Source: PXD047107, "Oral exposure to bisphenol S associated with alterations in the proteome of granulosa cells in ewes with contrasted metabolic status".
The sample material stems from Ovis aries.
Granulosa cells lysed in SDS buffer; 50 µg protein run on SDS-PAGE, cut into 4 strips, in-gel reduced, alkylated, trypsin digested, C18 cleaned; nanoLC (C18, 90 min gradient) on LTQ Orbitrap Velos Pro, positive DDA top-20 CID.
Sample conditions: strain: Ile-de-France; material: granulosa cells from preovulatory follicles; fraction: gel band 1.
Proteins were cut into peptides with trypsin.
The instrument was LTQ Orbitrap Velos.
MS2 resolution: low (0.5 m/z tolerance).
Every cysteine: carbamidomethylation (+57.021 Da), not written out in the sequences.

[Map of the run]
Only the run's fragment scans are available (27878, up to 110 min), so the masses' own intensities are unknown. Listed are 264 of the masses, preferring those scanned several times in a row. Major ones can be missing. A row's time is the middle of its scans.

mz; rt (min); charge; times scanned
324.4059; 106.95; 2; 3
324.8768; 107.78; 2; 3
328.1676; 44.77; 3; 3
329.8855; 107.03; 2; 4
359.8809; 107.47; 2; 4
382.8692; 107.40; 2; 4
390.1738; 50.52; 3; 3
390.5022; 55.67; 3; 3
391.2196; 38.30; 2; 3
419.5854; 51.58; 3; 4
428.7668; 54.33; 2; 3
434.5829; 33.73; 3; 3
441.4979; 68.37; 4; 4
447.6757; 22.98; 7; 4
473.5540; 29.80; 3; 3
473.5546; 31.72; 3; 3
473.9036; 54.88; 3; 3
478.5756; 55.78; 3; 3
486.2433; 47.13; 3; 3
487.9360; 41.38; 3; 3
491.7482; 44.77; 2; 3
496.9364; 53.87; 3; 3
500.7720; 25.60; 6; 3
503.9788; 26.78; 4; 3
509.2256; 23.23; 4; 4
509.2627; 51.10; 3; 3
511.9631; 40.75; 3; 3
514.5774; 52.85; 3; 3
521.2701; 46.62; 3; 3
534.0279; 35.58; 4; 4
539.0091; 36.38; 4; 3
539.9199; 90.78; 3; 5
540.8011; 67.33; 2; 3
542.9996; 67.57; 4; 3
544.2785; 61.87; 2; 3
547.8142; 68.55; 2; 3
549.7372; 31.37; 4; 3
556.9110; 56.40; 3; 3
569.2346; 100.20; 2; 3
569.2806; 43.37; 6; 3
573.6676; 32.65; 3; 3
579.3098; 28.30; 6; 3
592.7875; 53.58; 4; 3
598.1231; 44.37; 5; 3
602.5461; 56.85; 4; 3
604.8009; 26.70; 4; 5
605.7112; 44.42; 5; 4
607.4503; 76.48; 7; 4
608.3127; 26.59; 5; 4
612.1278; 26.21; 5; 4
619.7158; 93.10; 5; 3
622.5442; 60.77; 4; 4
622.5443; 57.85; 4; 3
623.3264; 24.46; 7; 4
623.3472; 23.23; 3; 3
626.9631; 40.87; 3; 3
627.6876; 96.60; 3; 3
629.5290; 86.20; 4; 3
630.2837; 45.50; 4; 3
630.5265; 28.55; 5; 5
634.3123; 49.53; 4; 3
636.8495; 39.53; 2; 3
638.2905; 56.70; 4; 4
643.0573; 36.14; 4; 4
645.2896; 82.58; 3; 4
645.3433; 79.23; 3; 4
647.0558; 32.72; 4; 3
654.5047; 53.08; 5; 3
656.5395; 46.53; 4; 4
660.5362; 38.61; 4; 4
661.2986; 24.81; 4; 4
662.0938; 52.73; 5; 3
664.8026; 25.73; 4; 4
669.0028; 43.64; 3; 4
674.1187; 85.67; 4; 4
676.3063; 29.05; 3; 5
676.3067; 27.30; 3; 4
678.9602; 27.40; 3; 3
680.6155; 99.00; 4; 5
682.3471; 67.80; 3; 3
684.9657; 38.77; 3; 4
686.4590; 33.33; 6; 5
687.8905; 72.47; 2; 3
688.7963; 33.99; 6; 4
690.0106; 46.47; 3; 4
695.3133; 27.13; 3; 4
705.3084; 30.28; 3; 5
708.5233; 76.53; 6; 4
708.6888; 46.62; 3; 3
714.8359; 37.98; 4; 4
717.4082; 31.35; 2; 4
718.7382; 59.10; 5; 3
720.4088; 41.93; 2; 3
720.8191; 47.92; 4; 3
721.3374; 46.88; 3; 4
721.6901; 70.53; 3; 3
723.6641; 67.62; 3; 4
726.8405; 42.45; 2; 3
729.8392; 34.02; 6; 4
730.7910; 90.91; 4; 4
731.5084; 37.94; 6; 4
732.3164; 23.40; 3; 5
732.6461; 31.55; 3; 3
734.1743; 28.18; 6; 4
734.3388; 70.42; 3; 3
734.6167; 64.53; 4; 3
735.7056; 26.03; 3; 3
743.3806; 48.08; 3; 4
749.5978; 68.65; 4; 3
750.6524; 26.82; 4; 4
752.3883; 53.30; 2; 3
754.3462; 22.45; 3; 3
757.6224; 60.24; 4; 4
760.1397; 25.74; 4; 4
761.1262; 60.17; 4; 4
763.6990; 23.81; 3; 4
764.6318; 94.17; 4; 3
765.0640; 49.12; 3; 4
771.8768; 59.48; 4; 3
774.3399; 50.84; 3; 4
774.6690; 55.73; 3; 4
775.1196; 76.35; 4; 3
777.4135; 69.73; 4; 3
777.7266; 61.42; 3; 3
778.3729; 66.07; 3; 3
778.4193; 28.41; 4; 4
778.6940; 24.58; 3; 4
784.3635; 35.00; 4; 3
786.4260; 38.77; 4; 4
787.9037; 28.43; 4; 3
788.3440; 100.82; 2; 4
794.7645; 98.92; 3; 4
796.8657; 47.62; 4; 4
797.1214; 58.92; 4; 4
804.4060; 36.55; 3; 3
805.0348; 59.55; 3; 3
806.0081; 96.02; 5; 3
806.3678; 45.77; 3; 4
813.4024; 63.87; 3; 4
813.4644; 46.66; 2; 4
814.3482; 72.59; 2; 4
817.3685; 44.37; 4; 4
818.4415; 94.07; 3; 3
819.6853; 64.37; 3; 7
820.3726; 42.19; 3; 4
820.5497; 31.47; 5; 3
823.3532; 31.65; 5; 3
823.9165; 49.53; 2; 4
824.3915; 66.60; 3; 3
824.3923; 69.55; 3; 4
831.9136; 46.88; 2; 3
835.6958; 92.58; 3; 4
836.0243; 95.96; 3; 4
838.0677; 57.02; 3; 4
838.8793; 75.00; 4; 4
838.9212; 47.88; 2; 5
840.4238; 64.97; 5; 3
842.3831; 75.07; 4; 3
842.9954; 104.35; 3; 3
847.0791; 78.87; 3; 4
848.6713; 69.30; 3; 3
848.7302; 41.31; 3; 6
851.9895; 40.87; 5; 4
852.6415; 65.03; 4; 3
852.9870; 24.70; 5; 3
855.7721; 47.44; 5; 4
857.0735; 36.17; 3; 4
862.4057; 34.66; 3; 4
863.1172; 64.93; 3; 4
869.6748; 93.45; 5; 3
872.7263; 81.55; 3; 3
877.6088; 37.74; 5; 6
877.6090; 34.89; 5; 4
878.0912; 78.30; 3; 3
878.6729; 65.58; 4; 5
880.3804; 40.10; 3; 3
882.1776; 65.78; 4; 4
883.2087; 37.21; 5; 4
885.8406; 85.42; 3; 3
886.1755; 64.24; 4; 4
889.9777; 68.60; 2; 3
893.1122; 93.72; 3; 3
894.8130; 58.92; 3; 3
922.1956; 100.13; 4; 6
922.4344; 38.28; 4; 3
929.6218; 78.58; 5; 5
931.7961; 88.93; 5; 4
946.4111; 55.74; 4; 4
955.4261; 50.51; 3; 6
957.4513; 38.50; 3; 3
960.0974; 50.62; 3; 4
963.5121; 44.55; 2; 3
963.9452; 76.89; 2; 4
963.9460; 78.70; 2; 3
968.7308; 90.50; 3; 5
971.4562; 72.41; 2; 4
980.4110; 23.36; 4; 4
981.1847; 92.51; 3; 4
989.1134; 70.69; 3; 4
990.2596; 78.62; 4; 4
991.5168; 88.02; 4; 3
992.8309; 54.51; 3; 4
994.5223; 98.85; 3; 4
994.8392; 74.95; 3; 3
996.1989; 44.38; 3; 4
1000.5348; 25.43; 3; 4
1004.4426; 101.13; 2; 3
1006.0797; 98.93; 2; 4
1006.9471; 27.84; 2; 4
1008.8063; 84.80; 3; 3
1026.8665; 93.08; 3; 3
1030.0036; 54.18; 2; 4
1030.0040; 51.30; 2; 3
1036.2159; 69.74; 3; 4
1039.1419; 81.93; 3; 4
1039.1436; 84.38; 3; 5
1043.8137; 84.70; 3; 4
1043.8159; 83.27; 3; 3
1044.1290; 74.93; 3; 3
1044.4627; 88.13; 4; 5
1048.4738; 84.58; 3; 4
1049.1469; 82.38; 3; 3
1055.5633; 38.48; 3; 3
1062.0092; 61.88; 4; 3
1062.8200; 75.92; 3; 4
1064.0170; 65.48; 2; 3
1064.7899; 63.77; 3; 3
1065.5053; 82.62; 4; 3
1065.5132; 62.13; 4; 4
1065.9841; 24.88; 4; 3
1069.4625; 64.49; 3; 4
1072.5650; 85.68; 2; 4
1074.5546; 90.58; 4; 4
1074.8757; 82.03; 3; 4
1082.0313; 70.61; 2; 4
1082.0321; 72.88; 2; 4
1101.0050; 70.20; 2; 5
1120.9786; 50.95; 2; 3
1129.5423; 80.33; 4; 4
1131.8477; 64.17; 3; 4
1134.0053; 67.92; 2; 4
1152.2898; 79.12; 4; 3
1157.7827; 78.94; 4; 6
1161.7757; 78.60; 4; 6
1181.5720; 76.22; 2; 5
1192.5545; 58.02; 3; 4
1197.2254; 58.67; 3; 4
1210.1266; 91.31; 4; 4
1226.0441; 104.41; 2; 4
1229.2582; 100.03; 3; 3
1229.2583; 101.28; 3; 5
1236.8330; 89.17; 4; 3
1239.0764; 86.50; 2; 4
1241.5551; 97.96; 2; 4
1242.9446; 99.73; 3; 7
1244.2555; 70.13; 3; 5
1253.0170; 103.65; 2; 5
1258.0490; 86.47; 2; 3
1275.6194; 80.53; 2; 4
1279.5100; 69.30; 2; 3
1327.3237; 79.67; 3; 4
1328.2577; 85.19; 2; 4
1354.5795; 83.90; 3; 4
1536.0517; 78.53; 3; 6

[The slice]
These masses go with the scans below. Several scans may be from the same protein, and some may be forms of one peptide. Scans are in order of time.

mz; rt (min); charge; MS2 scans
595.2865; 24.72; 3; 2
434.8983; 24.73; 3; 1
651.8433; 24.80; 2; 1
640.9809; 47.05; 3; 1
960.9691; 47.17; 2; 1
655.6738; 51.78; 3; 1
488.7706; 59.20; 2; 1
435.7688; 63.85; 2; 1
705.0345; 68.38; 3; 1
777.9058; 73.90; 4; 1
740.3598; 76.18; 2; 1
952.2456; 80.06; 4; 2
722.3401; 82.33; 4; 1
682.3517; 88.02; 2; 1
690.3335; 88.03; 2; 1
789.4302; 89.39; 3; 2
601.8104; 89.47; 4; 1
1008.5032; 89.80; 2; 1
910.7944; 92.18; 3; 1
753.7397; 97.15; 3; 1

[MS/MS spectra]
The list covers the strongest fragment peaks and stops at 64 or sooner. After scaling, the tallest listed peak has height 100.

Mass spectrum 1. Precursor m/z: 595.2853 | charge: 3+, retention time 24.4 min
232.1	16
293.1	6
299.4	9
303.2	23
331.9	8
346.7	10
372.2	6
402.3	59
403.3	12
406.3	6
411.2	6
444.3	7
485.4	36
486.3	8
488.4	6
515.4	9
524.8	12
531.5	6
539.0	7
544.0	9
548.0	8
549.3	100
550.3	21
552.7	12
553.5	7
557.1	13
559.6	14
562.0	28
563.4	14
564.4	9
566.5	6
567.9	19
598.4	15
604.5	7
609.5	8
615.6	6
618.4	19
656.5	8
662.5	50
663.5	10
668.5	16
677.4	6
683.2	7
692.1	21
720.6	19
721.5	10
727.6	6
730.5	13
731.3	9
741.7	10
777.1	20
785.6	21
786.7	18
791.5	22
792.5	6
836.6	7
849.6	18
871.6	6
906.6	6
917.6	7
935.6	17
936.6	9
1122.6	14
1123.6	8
Fragment ions: 232.1 [y2], 303.2 [y3], 402.3 [y4], 549.3 [y5], 662.5 [y6], 791.5 [y7], 935.6 [y9], 720.6 [b5], 849.6 [b6], 906.6 [b7], 1122.6 [b9], 562.0 [b9²⁺], 618.4 [b10²⁺], 692.1 [b11²⁺], 741.7 [b12²⁺], 777.1 [b13²⁺], 488.4 [b8-H2O²⁺], 609.5 [b10-H2O²⁺], 403.3 [y4 iso1], 550.3 [y5 iso1], 663.5 [y6 iso1], 721.5 [b5 iso1], 792.5 [y7 iso1], 936.6 [y9 iso1], 1123.6 [b9 iso1]
Candidate: HKQYYEGSEIM(ox)VAGR
P(correct): 99%

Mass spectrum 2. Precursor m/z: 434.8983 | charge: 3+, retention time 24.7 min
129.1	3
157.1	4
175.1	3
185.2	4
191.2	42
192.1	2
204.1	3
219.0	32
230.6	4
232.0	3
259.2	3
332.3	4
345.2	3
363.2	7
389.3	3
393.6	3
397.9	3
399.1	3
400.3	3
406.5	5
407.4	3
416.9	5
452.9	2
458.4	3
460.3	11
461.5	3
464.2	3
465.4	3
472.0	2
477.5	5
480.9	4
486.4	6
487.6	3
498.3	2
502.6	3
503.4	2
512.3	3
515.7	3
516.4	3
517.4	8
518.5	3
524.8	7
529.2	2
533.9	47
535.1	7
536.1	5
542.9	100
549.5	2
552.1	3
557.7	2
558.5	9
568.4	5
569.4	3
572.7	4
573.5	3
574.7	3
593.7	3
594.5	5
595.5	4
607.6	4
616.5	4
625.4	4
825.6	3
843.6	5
Fragment ions: 175.1 [y1], 363.2 [y3], 486.4 [y10²⁺], 542.9 [y11²⁺], 219.0 [b2], 332.3 [b3], 345.2 [y3-H2O], 533.9 [y11-H2O²⁺], 191.2 [a2], 460.3 [y4 or b4], 517.4 [y5 or b5]
Candidate: AFLKGGPDGPSTR
P(correct): 99%

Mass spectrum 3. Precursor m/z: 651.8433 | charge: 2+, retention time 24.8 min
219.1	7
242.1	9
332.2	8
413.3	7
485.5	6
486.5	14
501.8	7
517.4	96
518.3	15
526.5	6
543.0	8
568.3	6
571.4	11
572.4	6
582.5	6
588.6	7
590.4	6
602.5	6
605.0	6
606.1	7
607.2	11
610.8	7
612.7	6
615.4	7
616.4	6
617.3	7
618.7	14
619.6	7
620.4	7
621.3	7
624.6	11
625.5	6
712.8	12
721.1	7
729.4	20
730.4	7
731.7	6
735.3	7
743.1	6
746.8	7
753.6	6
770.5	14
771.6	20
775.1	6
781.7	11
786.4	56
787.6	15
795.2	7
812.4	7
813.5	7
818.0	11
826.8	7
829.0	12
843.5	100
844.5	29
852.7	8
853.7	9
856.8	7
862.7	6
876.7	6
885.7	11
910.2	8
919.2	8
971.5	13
Same neutral mass as scan 2, at another charge and at about the same time. Shared peaks include that scan's b2, b3 and y10²⁺.
Fragment ions: 729.4 [y7], 786.4 [y8], 843.5 [y9], 971.5 [y10], 486.5 [y10²⁺], 219.1 [b2], 332.2 [b3], 615.4 [y6-NH3], 517.4 [b5 or y5], 730.4 [y7 iso1], 787.6 [y8 iso1], 844.5 [y9 iso1]
Candidate: AFLKGGPDGPSTR
P(correct): 99%

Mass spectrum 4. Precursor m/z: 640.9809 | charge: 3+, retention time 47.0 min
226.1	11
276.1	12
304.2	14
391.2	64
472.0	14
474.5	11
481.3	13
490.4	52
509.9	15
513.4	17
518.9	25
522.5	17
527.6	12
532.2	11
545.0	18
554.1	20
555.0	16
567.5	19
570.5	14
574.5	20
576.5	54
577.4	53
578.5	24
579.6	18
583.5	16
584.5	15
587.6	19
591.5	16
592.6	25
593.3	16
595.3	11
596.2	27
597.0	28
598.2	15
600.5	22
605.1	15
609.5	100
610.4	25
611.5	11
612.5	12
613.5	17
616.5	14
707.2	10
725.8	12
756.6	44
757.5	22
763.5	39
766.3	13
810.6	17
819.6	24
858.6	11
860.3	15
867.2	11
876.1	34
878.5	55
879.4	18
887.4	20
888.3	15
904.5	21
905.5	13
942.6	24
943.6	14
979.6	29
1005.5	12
Fragment ions: 304.2 [y2], 391.2 [y3], 490.4 [y4], 577.4 [y5], 763.5 [y7], 878.5 [y8], 979.6 [y9], 583.5 [y10²⁺], 819.6 [y14²⁺], 876.1 [y15²⁺], 756.6 [b7], 942.6 [b8], 472.0 [b8²⁺], 522.5 [b9²⁺], 578.5 [y5 iso1], 757.5 [b7 iso1], 879.4 [y8 iso1], 943.6 [b8 iso1]
Candidate: GLIDKQTWTDEGSVSER
P(correct): 99%

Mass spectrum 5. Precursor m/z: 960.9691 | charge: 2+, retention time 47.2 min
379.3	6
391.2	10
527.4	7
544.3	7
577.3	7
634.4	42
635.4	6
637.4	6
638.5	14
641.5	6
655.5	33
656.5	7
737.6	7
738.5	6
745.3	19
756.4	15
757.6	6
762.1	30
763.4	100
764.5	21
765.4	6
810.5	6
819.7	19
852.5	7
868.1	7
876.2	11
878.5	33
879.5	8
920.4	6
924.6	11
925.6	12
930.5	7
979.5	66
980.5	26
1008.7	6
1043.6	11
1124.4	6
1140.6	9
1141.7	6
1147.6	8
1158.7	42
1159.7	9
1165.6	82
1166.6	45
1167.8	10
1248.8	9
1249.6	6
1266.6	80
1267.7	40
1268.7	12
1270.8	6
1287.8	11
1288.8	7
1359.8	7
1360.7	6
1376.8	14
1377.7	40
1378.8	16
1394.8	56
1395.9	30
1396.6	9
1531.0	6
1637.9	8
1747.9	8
Same neutral mass as scan 4, at another charge and at about the same time. Recurring here: scan 4's b7, y3, y5, y7, y8, y9, y14²⁺ and y15²⁺.
Fragment ions: 391.2 [y3], 577.3 [y5], 634.4 [y6], 763.4 [y7], 878.5 [y8], 979.5 [y9], 1165.6 [y10], 1266.6 [y11], 1394.8 [y12], 762.1 [y13²⁺], 1637.9 [y14], 819.7 [y14²⁺], 876.2 [y15²⁺], 527.4 [b5], 655.5 [b6], 756.4 [b7], 1043.6 [b9], 1158.7 [b10], 1287.8 [b11], 1531.0 [b14], 1147.6 [y10-H2O], 1376.8 [y12-H2O], 1377.7 [y12-NH3], 810.5 [y14-H2O²⁺], 637.4 [b6-H2O], 638.5 [b6-NH3], 924.6 [b8-H2O], 925.6 [b8-NH3], 1140.6 [b10-H2O], 1270.8 [b11-NH3], 635.4 [y6 iso1], 656.5 [b6 iso1], 757.6 [b7 iso1], 764.5 [y7 iso1], 879.5 [y8 iso1], 980.5 [y9 iso1], 1159.7 [b10 iso1], 1166.6 [y10 iso1], 1267.7 [y11 iso1], 1288.8 [b11 iso1], 1378.8 [y12-NH3 iso1], 1395.9 [y12 iso1]
Candidate: GLIDKQTWTDEGSVSER
P(correct): 99%

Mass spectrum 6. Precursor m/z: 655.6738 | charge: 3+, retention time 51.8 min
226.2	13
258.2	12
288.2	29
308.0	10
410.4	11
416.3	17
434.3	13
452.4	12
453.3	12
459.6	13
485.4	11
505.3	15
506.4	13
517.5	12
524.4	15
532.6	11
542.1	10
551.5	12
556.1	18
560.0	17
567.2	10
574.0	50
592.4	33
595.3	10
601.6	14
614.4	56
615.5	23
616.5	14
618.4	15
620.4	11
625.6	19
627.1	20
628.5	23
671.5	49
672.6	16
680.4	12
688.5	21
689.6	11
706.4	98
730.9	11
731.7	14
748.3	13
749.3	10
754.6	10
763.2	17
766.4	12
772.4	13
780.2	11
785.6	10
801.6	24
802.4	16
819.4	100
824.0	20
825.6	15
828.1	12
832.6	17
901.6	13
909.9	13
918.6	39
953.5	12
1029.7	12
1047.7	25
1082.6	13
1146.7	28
Fragment ions: 434.3 [y4], 505.3 [y5], 592.4 [y6], 706.4 [y7], 819.4 [y8], 410.4 [y8²⁺], 918.6 [y9], 618.4 [b5], 832.6 [b7], 1047.7 [b9], 1146.7 [b10], 574.0 [b10²⁺], 766.4 [b14²⁺], 824.0 [b15²⁺], 416.3 [y4-H2O], 688.5 [y7-H2O], 801.6 [y8-H2O], 909.9 [y17²⁺ or b17²⁺], 689.6 [y7-H2O iso1]
Candidate: FAHYVITSQVINSADTAK
P(correct): 99%

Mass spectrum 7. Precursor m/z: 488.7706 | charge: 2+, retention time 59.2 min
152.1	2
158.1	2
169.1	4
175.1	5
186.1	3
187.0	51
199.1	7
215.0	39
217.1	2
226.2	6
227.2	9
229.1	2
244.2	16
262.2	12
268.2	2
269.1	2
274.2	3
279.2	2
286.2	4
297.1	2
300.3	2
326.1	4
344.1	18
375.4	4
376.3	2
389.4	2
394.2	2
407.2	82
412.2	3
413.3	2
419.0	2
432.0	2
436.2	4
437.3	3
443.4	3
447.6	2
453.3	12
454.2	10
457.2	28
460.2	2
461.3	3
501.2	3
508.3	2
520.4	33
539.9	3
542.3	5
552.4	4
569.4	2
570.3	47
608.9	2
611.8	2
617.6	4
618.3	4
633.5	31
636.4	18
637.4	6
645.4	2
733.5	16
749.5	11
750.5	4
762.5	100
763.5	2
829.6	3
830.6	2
Fragment ions: 244.2 [y2], 407.2 [y3], 520.4 [y4], 633.5 [y5], 762.5 [y6], 215.0 [b2], 344.1 [b3], 457.2 [b4], 570.3 [b5], 733.5 [b6], 226.2 [y2-H2O], 227.2 [y2-NH3], 326.1 [b3-H2O], 552.4 [b5-H2O], 187.0 [a2], 542.3 [a5], 763.5 [y6 iso1]
Candidate: DVELLYPK
P(correct): 99%

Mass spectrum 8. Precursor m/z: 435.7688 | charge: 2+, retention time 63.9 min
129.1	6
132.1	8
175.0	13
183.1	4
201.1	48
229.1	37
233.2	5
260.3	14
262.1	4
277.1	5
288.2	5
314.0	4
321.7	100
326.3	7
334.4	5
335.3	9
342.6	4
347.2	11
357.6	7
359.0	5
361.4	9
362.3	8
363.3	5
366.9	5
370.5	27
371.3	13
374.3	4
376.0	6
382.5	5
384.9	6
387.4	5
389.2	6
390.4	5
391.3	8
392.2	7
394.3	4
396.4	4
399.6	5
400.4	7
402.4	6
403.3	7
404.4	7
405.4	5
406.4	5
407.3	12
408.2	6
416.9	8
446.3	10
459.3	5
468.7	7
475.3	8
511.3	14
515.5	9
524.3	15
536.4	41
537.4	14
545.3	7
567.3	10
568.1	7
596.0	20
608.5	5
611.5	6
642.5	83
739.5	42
Fragment ions: 132.1 [y1], 260.3 [y2], 347.2 [y3], 446.3 [y4], 545.3 [y5], 642.5 [y6], 321.7 [y6²⁺], 229.1 [b2], 326.3 [b3], 524.3 [b5], 611.5 [b6], 739.5 [b7], 407.3 [b4-H2O], 201.1 [a2]
Candidate: DLPVVSKL
P(correct): 99%

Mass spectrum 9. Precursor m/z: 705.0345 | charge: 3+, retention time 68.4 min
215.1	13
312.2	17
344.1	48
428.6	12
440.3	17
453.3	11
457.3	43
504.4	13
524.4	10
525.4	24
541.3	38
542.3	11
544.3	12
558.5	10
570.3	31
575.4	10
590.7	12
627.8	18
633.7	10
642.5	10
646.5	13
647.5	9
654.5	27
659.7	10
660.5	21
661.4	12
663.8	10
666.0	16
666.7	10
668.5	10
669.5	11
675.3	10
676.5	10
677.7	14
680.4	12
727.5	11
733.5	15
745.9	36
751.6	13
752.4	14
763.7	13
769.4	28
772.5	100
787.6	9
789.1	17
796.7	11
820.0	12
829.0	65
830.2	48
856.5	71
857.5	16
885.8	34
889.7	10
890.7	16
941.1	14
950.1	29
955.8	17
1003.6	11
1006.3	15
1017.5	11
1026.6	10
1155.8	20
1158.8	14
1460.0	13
Relative to scan 7, this peptide measures about 1136.56 Da heavier. Recurring here: that scan's b2, b3, b4, b5 and b6.
Fragment ions: 312.2 [y2], 440.3 [y3], 541.3 [y4], 654.5 [y5], 769.4 [y6], 856.5 [y7], 955.8 [y8], 1026.6 [y9], 1155.8 [y10], 642.5 [y11²⁺], 772.5 [y13²⁺], 829.0 [y14²⁺], 885.8 [y15²⁺], 950.1 [y16²⁺], 215.1 [b2], 344.1 [b3], 457.3 [b4], 570.3 [b5], 733.5 [b6], 544.3 [b9²⁺], 1158.8 [b10], 524.4 [y4-NH3], 752.4 [y6-NH3], 542.3 [y4 iso1], 857.5 [y7 iso1]
Candidate: DVELLYPKEAVSDLTQHR
P(correct): 99%

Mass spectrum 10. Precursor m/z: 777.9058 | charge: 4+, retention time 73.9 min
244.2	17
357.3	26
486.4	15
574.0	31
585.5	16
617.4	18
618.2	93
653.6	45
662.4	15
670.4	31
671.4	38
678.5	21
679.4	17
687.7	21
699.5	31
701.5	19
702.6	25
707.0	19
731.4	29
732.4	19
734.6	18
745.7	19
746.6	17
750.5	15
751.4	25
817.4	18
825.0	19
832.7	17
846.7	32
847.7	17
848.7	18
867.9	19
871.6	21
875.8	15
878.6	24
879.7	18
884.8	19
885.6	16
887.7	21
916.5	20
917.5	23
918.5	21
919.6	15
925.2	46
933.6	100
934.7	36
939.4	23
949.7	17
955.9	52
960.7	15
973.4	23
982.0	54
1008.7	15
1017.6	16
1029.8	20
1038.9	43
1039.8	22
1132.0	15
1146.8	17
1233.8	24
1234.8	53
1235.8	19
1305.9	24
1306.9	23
Relative to scan 6, this peptide measures about 1143.59 Da heavier. The peaks in common include scan 6's b10 and b10²⁺. Moved by the same mass, divided by the ion's charge: scan 6's y8²⁺ to 982.0 (y18²⁺ here).
Fragment ions: 244.2 [y2], 357.3 [y3], 486.4 [y4], 585.5 [y5], 699.5 [y6], 846.7 [y7], 933.6 [y8], 867.9 [y16²⁺], 925.2 [y17²⁺], 982.0 [y18²⁺], 1146.8 [b10], 574.0 [b10²⁺], 1038.9 [b19²⁺], 955.9 [b26³⁺], 731.4 [b6 or b13²⁺], 916.5 [y8-NH3 or y17-H2O²⁺], 847.7 [y7 iso1], 934.7 [y8 iso1]
Candidate: FAHYVITSQVIN(deam)SADTAKEVSFNVEIPK
P(correct): 55%
Next best: FAHYVITSQVINSADTAKEVSFNVEIPK at M+1 [30%]
A deamidated peptide is hard to tell from a heavier isotope of the unmodified one.

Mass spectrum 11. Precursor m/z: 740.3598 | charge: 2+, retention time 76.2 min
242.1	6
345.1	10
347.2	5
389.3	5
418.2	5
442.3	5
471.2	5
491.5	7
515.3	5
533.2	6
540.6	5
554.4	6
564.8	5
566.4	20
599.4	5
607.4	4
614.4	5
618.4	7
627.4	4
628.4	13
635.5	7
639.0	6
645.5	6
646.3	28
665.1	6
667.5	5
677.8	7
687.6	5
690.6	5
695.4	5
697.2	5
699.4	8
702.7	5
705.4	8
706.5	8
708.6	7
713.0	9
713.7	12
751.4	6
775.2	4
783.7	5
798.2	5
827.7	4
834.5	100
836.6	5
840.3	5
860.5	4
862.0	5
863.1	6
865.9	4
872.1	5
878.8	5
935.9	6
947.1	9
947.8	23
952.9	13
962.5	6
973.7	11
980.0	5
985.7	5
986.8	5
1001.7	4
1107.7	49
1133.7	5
Fragment ions: 347.2 [y3], 834.5 [y7], 947.8 [y8], 1107.7 [y9], 533.2 [b5], 646.3 [b6], 1133.7 [b10], 515.3 [b5-H2O], 628.4 [b6-H2O], 345.1 [a4]
Candidate: DSGICLPENFSIK
P(correct): 99%

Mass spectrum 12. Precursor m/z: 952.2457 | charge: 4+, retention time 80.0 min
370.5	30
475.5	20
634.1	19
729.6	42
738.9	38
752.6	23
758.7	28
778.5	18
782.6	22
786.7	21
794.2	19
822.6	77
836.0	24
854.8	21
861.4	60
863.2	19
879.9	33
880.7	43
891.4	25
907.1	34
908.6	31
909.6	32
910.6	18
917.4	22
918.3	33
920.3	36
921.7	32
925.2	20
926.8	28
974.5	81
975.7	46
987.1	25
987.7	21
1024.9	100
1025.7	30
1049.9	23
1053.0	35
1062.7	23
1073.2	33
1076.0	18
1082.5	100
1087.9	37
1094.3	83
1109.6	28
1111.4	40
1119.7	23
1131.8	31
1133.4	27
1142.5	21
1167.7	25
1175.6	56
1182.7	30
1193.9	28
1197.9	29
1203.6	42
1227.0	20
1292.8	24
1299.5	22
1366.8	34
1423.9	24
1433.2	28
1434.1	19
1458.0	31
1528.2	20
Fragment ions: 758.7 [y6], 974.5 [y8], 1458.0 [y13], 729.6 [y13²⁺], 794.2 [y14²⁺], 822.6 [y15²⁺], 879.9 [y16²⁺], 987.1 [y18²⁺], 1053.0 [y19²⁺], 738.9 [b14²⁺], 917.4 [b17²⁺], 1024.9 [b19²⁺], 1082.5 [b20²⁺], 908.6 [b17-H2O²⁺], 1073.2 [b20-H2O²⁺ or y9], 975.7 [y8 iso1]
Candidate: AQQSLPELSNHASILIMLTDGEPTEGVTDRTQILK
P(correct): 90%

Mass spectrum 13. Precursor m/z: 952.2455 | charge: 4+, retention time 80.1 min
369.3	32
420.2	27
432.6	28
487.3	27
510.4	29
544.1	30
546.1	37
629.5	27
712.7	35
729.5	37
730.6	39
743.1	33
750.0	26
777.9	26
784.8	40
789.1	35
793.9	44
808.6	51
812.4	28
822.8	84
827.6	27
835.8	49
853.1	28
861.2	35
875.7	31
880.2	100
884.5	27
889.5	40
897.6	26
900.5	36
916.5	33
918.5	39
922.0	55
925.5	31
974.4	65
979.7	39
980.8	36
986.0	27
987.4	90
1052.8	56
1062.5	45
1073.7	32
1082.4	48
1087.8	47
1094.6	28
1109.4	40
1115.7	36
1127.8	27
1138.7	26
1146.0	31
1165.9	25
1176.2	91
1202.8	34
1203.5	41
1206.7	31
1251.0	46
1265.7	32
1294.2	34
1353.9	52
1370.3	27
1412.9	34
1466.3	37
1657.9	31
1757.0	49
Same precursor as scan 12 and at about the same time. Recurring here: scan 12's b20²⁺, y13²⁺, y18²⁺ and y19²⁺.
Fragment ions: 1073.7 [y9], 729.5 [y13²⁺], 987.4 [y18²⁺], 1052.8 [y19²⁺], 1109.4 [y20²⁺], 1165.9 [y21²⁺], 1265.7 [y23²⁺], 1082.4 [b20²⁺], 510.4 [b5-H2O], 974.4 [y8 or b18²⁺]
Candidate: AQQSLPELSNHASILIMLTDGEPTEGVTDRTQILK
P(correct): 90%

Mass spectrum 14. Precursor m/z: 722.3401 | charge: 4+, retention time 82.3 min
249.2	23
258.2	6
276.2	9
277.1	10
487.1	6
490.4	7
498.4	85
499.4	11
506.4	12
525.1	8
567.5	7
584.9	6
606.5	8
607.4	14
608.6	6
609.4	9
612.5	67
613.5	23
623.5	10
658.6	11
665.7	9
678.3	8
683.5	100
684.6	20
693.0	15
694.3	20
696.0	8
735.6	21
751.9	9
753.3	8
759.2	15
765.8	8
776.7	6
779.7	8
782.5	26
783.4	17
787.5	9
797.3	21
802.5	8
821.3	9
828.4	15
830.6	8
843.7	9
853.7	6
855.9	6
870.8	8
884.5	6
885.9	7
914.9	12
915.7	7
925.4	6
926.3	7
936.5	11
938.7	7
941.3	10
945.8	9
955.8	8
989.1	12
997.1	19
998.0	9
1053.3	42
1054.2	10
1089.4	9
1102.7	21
Fragment ions: 498.4 [y4], 612.5 [y5], 683.5 [y6], 782.5 [y7], 843.7 [y14²⁺], 277.1 [b2], 989.1 [b16²⁺], 1053.3 [b17²⁺], 1102.7 [b18²⁺], 249.2 [a2], 499.4 [y4 iso1], 613.5 [y5 iso1], 684.6 [y6 iso1], 783.4 [y7 iso1]
Candidate: IYEDHDATQQLQGFYEQVANPLLR with a calcium ion in place of two protons (+37.947 Da) (unlocalised)
P(correct): 40%

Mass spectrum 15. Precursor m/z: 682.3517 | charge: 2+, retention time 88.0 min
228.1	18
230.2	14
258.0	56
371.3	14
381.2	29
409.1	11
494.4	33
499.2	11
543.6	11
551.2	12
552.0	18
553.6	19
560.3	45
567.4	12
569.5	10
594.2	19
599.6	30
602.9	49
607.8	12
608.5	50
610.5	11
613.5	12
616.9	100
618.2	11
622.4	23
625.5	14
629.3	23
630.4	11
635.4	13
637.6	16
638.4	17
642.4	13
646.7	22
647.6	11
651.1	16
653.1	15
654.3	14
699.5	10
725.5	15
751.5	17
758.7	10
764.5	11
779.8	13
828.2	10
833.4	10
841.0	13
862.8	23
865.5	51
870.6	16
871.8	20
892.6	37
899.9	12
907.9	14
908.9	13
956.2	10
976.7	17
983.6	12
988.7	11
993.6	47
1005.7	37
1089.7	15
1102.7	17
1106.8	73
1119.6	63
Fragment ions: none
Candidate: unidentified

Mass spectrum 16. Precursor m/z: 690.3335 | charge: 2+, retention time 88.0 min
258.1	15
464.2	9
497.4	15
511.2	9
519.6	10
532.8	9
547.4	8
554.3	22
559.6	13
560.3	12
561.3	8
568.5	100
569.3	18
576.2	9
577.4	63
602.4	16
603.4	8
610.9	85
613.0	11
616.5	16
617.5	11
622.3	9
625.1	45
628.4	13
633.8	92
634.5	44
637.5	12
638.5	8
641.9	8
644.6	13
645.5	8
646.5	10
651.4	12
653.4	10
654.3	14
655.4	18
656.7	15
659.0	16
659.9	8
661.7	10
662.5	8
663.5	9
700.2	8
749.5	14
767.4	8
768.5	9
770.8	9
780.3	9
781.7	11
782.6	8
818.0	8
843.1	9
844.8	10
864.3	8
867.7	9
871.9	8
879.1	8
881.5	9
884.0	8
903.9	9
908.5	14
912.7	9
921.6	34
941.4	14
Fragment ions: 767.4 [y6], 881.5 [y7], 258.1 [b2], 780.3 [b6], 908.5 [b7]
Candidate: AWLQNEQLNLL, carrying a calcium ion in place of two protons (+37.947 Da) at an undetermined site
P(correct): 40%

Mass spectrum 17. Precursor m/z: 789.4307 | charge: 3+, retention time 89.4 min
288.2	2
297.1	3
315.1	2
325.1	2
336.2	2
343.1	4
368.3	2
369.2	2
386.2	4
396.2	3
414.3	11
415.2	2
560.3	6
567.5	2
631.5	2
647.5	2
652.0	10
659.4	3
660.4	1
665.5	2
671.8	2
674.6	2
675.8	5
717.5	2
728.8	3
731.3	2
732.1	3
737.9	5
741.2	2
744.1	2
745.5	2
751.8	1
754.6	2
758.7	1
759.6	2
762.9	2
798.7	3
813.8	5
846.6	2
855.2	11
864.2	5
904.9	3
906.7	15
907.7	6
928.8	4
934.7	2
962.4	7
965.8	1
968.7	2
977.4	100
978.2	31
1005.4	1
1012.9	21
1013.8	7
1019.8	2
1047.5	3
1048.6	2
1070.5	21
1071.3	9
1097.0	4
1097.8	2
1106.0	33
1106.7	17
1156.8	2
Fragment ions: 906.7 [y8], 1019.8 [y9], 728.8 [y12²⁺], 813.8 [y14²⁺], 864.2 [y15²⁺], 928.8 [y16²⁺], 977.4 [y17²⁺], 652.0 [y17³⁺], 1012.9 [y18²⁺], 1070.5 [y19²⁺], 1106.0 [y20²⁺], 343.1 [b4], 414.3 [b5], 741.2 [b8], 855.2 [y15-H2O²⁺], 396.2 [b5-H2O], 386.2 [a5], 415.2 [b5 iso1], 907.7 [y8 iso1]
Candidate: GVADAPETGLLWHIPLTFITSK
P(correct): 99%

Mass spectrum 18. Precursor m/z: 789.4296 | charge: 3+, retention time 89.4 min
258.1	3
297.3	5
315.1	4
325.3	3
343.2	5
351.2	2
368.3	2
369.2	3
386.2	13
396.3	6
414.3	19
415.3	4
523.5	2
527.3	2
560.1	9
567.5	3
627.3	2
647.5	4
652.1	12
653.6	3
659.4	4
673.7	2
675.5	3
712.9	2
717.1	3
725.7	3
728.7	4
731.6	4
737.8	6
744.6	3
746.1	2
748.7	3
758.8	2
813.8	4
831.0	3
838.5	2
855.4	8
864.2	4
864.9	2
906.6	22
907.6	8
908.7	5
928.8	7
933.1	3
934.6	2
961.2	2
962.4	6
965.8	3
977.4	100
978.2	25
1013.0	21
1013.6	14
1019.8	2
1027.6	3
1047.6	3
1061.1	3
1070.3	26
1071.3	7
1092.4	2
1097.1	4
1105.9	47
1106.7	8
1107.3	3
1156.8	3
The same precursor as scan 17 and at about the same time. Recurring here: scan 17's y12²⁺, y14²⁺, y15²⁺, y17²⁺, y17³⁺, y18²⁺, y19²⁺ and y20²⁺.
Fragment ions: 906.6 [y8], 1019.8 [y9], 1156.8 [y10], 728.7 [y12²⁺], 813.8 [y14²⁺], 864.2 [y15²⁺], 977.4 [y17²⁺], 652.1 [y17³⁺], 1013.0 [y18²⁺], 1070.3 [y19²⁺], 1105.9 [y20²⁺], 343.2 [b4], 414.3 [b5], 325.3 [b4-H2O], 386.2 [a5], 415.3 [b5 iso1], 907.6 [y8 iso1]
Candidate: GVADAPETGLLWHIPLTFITSK
P(correct): 99%

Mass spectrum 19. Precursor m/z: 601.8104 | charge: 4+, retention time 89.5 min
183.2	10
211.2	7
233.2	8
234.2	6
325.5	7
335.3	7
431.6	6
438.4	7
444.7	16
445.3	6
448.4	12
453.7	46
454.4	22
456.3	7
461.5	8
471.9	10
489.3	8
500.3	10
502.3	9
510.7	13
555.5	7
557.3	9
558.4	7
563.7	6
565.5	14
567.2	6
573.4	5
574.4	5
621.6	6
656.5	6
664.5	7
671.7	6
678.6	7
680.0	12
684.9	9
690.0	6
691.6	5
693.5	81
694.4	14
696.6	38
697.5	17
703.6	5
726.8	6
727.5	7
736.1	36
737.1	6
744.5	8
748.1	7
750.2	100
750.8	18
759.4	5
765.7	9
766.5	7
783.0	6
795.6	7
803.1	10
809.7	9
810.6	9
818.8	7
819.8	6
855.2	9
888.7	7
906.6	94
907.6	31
Fragment ions: 335.3 [y3], 448.4 [y4], 696.6 [y6], 809.7 [y7], 906.6 [y8], 453.7 [y8²⁺], 510.7 [y9²⁺], 693.5 [b13²⁺], 750.2 [b14²⁺ or y20³⁺], 855.2 [b16²⁺ or y15-H2O²⁺], 697.5 [y6 iso1], 907.6 [y8 iso1]
Candidate: GVADAPETGLLWHIPLTFITSK, carrying a calcium ion in place of two protons (+37.947 Da) at an undetermined site
P(correct): 90%

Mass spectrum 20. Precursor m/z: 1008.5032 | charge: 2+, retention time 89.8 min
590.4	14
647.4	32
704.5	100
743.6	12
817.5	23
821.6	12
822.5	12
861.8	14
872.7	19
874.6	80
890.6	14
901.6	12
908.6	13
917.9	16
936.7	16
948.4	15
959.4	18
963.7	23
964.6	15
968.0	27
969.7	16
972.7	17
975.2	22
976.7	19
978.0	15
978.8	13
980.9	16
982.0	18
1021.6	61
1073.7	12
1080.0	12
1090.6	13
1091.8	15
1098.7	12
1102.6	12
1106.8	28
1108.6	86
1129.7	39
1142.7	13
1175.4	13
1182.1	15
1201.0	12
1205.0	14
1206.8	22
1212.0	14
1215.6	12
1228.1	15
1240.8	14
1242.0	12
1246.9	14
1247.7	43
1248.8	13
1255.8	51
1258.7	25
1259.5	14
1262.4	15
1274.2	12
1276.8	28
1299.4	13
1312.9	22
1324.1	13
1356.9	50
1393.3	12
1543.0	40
Fragment ions: 590.4 [y5], 647.4 [y6], 704.5 [y7], 817.5 [y8], 874.6 [y9], 1021.6 [y10], 1108.6 [y11], 1255.8 [y12], 1356.9 [y13], 1543.0 [y14], 908.6 [b8], 1142.7 [b10], 1312.9 [b12], 1090.6 [y11-H2O], 743.6 [b7-H2O], 890.6 [b8-H2O]
Candidate: VSSSLWTFSFGLGGFNGPR
P(correct): 99%

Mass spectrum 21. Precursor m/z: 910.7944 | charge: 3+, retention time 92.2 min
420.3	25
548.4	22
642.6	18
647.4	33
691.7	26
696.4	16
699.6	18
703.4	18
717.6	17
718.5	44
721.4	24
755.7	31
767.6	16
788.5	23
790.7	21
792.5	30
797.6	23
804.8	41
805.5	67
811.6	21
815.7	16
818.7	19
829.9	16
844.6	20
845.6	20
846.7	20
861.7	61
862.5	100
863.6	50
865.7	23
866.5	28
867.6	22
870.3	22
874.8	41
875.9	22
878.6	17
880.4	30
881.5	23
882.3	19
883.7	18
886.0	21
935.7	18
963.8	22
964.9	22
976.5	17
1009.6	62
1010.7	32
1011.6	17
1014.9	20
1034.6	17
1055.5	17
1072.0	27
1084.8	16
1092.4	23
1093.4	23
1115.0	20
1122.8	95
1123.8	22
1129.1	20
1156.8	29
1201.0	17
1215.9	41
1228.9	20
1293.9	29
Fragment ions: 420.3 [y3], 548.4 [y4], 647.4 [y5], 718.5 [y6], 805.5 [y7], 862.5 [y8], 1009.6 [y9], 1122.8 [y10], 880.4 [y15²⁺], 1093.4 [y19²⁺], 755.7 [b13²⁺], 804.8 [b14²⁺], 861.7 [b15²⁺], 963.8 [b17²⁺], 788.5 [y7-NH3], 863.6 [y8 iso1], 1010.7 [y9 iso1], 1123.8 [y10 iso1]
Candidate: ILGDM(ox)RPGDYFDLVLFGSAVQSWK
P(correct): 98%

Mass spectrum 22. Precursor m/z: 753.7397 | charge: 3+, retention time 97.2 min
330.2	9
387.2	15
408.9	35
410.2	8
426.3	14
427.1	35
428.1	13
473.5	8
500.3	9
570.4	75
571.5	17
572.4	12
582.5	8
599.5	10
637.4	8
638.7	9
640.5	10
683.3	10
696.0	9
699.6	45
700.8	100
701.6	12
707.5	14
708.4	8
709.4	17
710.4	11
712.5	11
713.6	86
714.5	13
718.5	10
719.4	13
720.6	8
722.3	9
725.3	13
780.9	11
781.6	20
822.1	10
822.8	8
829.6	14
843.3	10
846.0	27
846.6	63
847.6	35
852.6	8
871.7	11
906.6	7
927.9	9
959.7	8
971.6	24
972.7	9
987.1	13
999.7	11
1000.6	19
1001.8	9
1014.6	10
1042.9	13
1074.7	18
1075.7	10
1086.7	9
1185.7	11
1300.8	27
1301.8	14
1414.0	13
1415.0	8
Fragment ions: 473.5 [y4], 570.4 [y5], 699.6 [y6], 846.6 [y7], 959.7 [y8], 1074.7 [y9], 582.5 [b5], 971.6 [b8], 1086.7 [b9], 1185.7 [b10], 1300.8 [b11], 1414.0 [b12], 707.5 [b12²⁺], 571.5 [y5 iso1], 847.6 [y7 iso1], 972.7 [b8 iso1], 1075.7 [y9 iso1], 1301.8 [b11 iso1], 1415.0 [b12 iso1]
Candidate: QLVQLFEIDVDIFEPQGIR
P(correct): 99%

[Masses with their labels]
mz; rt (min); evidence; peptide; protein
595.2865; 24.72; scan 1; HKQYYEGSEIM(ox)VAGR; ITIH1
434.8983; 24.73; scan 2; AFLKGGPDGPSTR; Bifunctional epoxide hydrolase 2 (A0A836A9X7)
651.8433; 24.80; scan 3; AFLKGGPDGPSTR; Bifunctional epoxide hydrolase 2 (A0A836A9X7)
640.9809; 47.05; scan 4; GLIDKQTWTDEGSVSER; Endoplasmic reticulum aminopeptidase 1 (A0A6P3TSR9)
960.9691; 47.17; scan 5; GLIDKQTWTDEGSVSER; Endoplasmic reticulum aminopeptidase 1 (A0A6P3TSR9)
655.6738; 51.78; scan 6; FAHYVITSQVINSADTAK; ITIH1
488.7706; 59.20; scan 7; DVELLYPK; ITIH1
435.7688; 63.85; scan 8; DLPVVSKL; Bifunctional epoxide hydrolase 2 (A0A836A9X7)
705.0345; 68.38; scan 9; DVELLYPKEAVSDLTQHR; ITIH1
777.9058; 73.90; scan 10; FAHYVITSQVIN(deam)SADTAKEVSFNVEIPK (uncertain); ITIH1
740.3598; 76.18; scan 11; DSGICLPENFSIK; Bifunctional epoxide hydrolase 2 (A0A836A9X7)
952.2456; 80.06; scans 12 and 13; AQQSLPELSNHASILIMLTDGEPTEGVTDRTQILK; ITIH1
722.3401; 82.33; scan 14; IYEDHDATQQLQGFYEQVANPLLR with a calcium ion in place of two protons (+37.947 Da); the site is not settled (only a guess); ITIH1, if the peptide is right
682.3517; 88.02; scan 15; unlabelled; -
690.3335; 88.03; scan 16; AWLQNEQLNLL with a calcium ion in place of two protons (+37.947 Da) (unlocalised) (only a guess); Endoplasmic reticulum aminopeptidase 1 (A0A6P3TSR9), if the peptide is right
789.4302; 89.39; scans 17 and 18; GVADAPETGLLWHIPLTFITSK; Endoplasmic reticulum aminopeptidase 1 (A0A6P3TSR9)
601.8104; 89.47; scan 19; GVADAPETGLLWHIPLTFITSK and a calcium ion in place of two protons (+37.947 Da), position not fixed by the fragments; Endoplasmic reticulum aminopeptidase 1 (A0A6P3TSR9)
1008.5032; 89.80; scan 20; VSSSLWTFSFGLGGFNGPR; Amine oxidase (A0A836CXU1)
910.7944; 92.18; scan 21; ILGDM(ox)RPGDYFDLVLFGSAVQSWK; ITIH1
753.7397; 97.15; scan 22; QLVQLFEIDVDIFEPQGIR; ITIH1

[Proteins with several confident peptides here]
- Scans 1, 6, 7, 9, 10, 12, 13, 21 and 22: 8 peptides of Inter-alpha-trypsin inhibitor heavy chain 1 (ITIH1, A0AC11CK49). These scans cover residues 63-90, 182-200, 315-338, 381-415 and 479-511 of its 908 residues. Scan 14 may belong here too.
- Scans 2, 3, 8 and 11: 3 peptides of Bifunctional epoxide hydrolase 2 (JEQ12_008915, A0A836A9X7). These scans cover residues 40-52, 77-89 and 548-555 of its 555 residues.
- Scans 4, 5, 17, 18 and 19: 2 peptides of Endoplasmic reticulum aminopeptidase 1 (JEQ12_017116, A0A6P3TSR9). These scans cover residues 612-633 and 769-785 of its 1001 residues. Scan 16 may belong here too.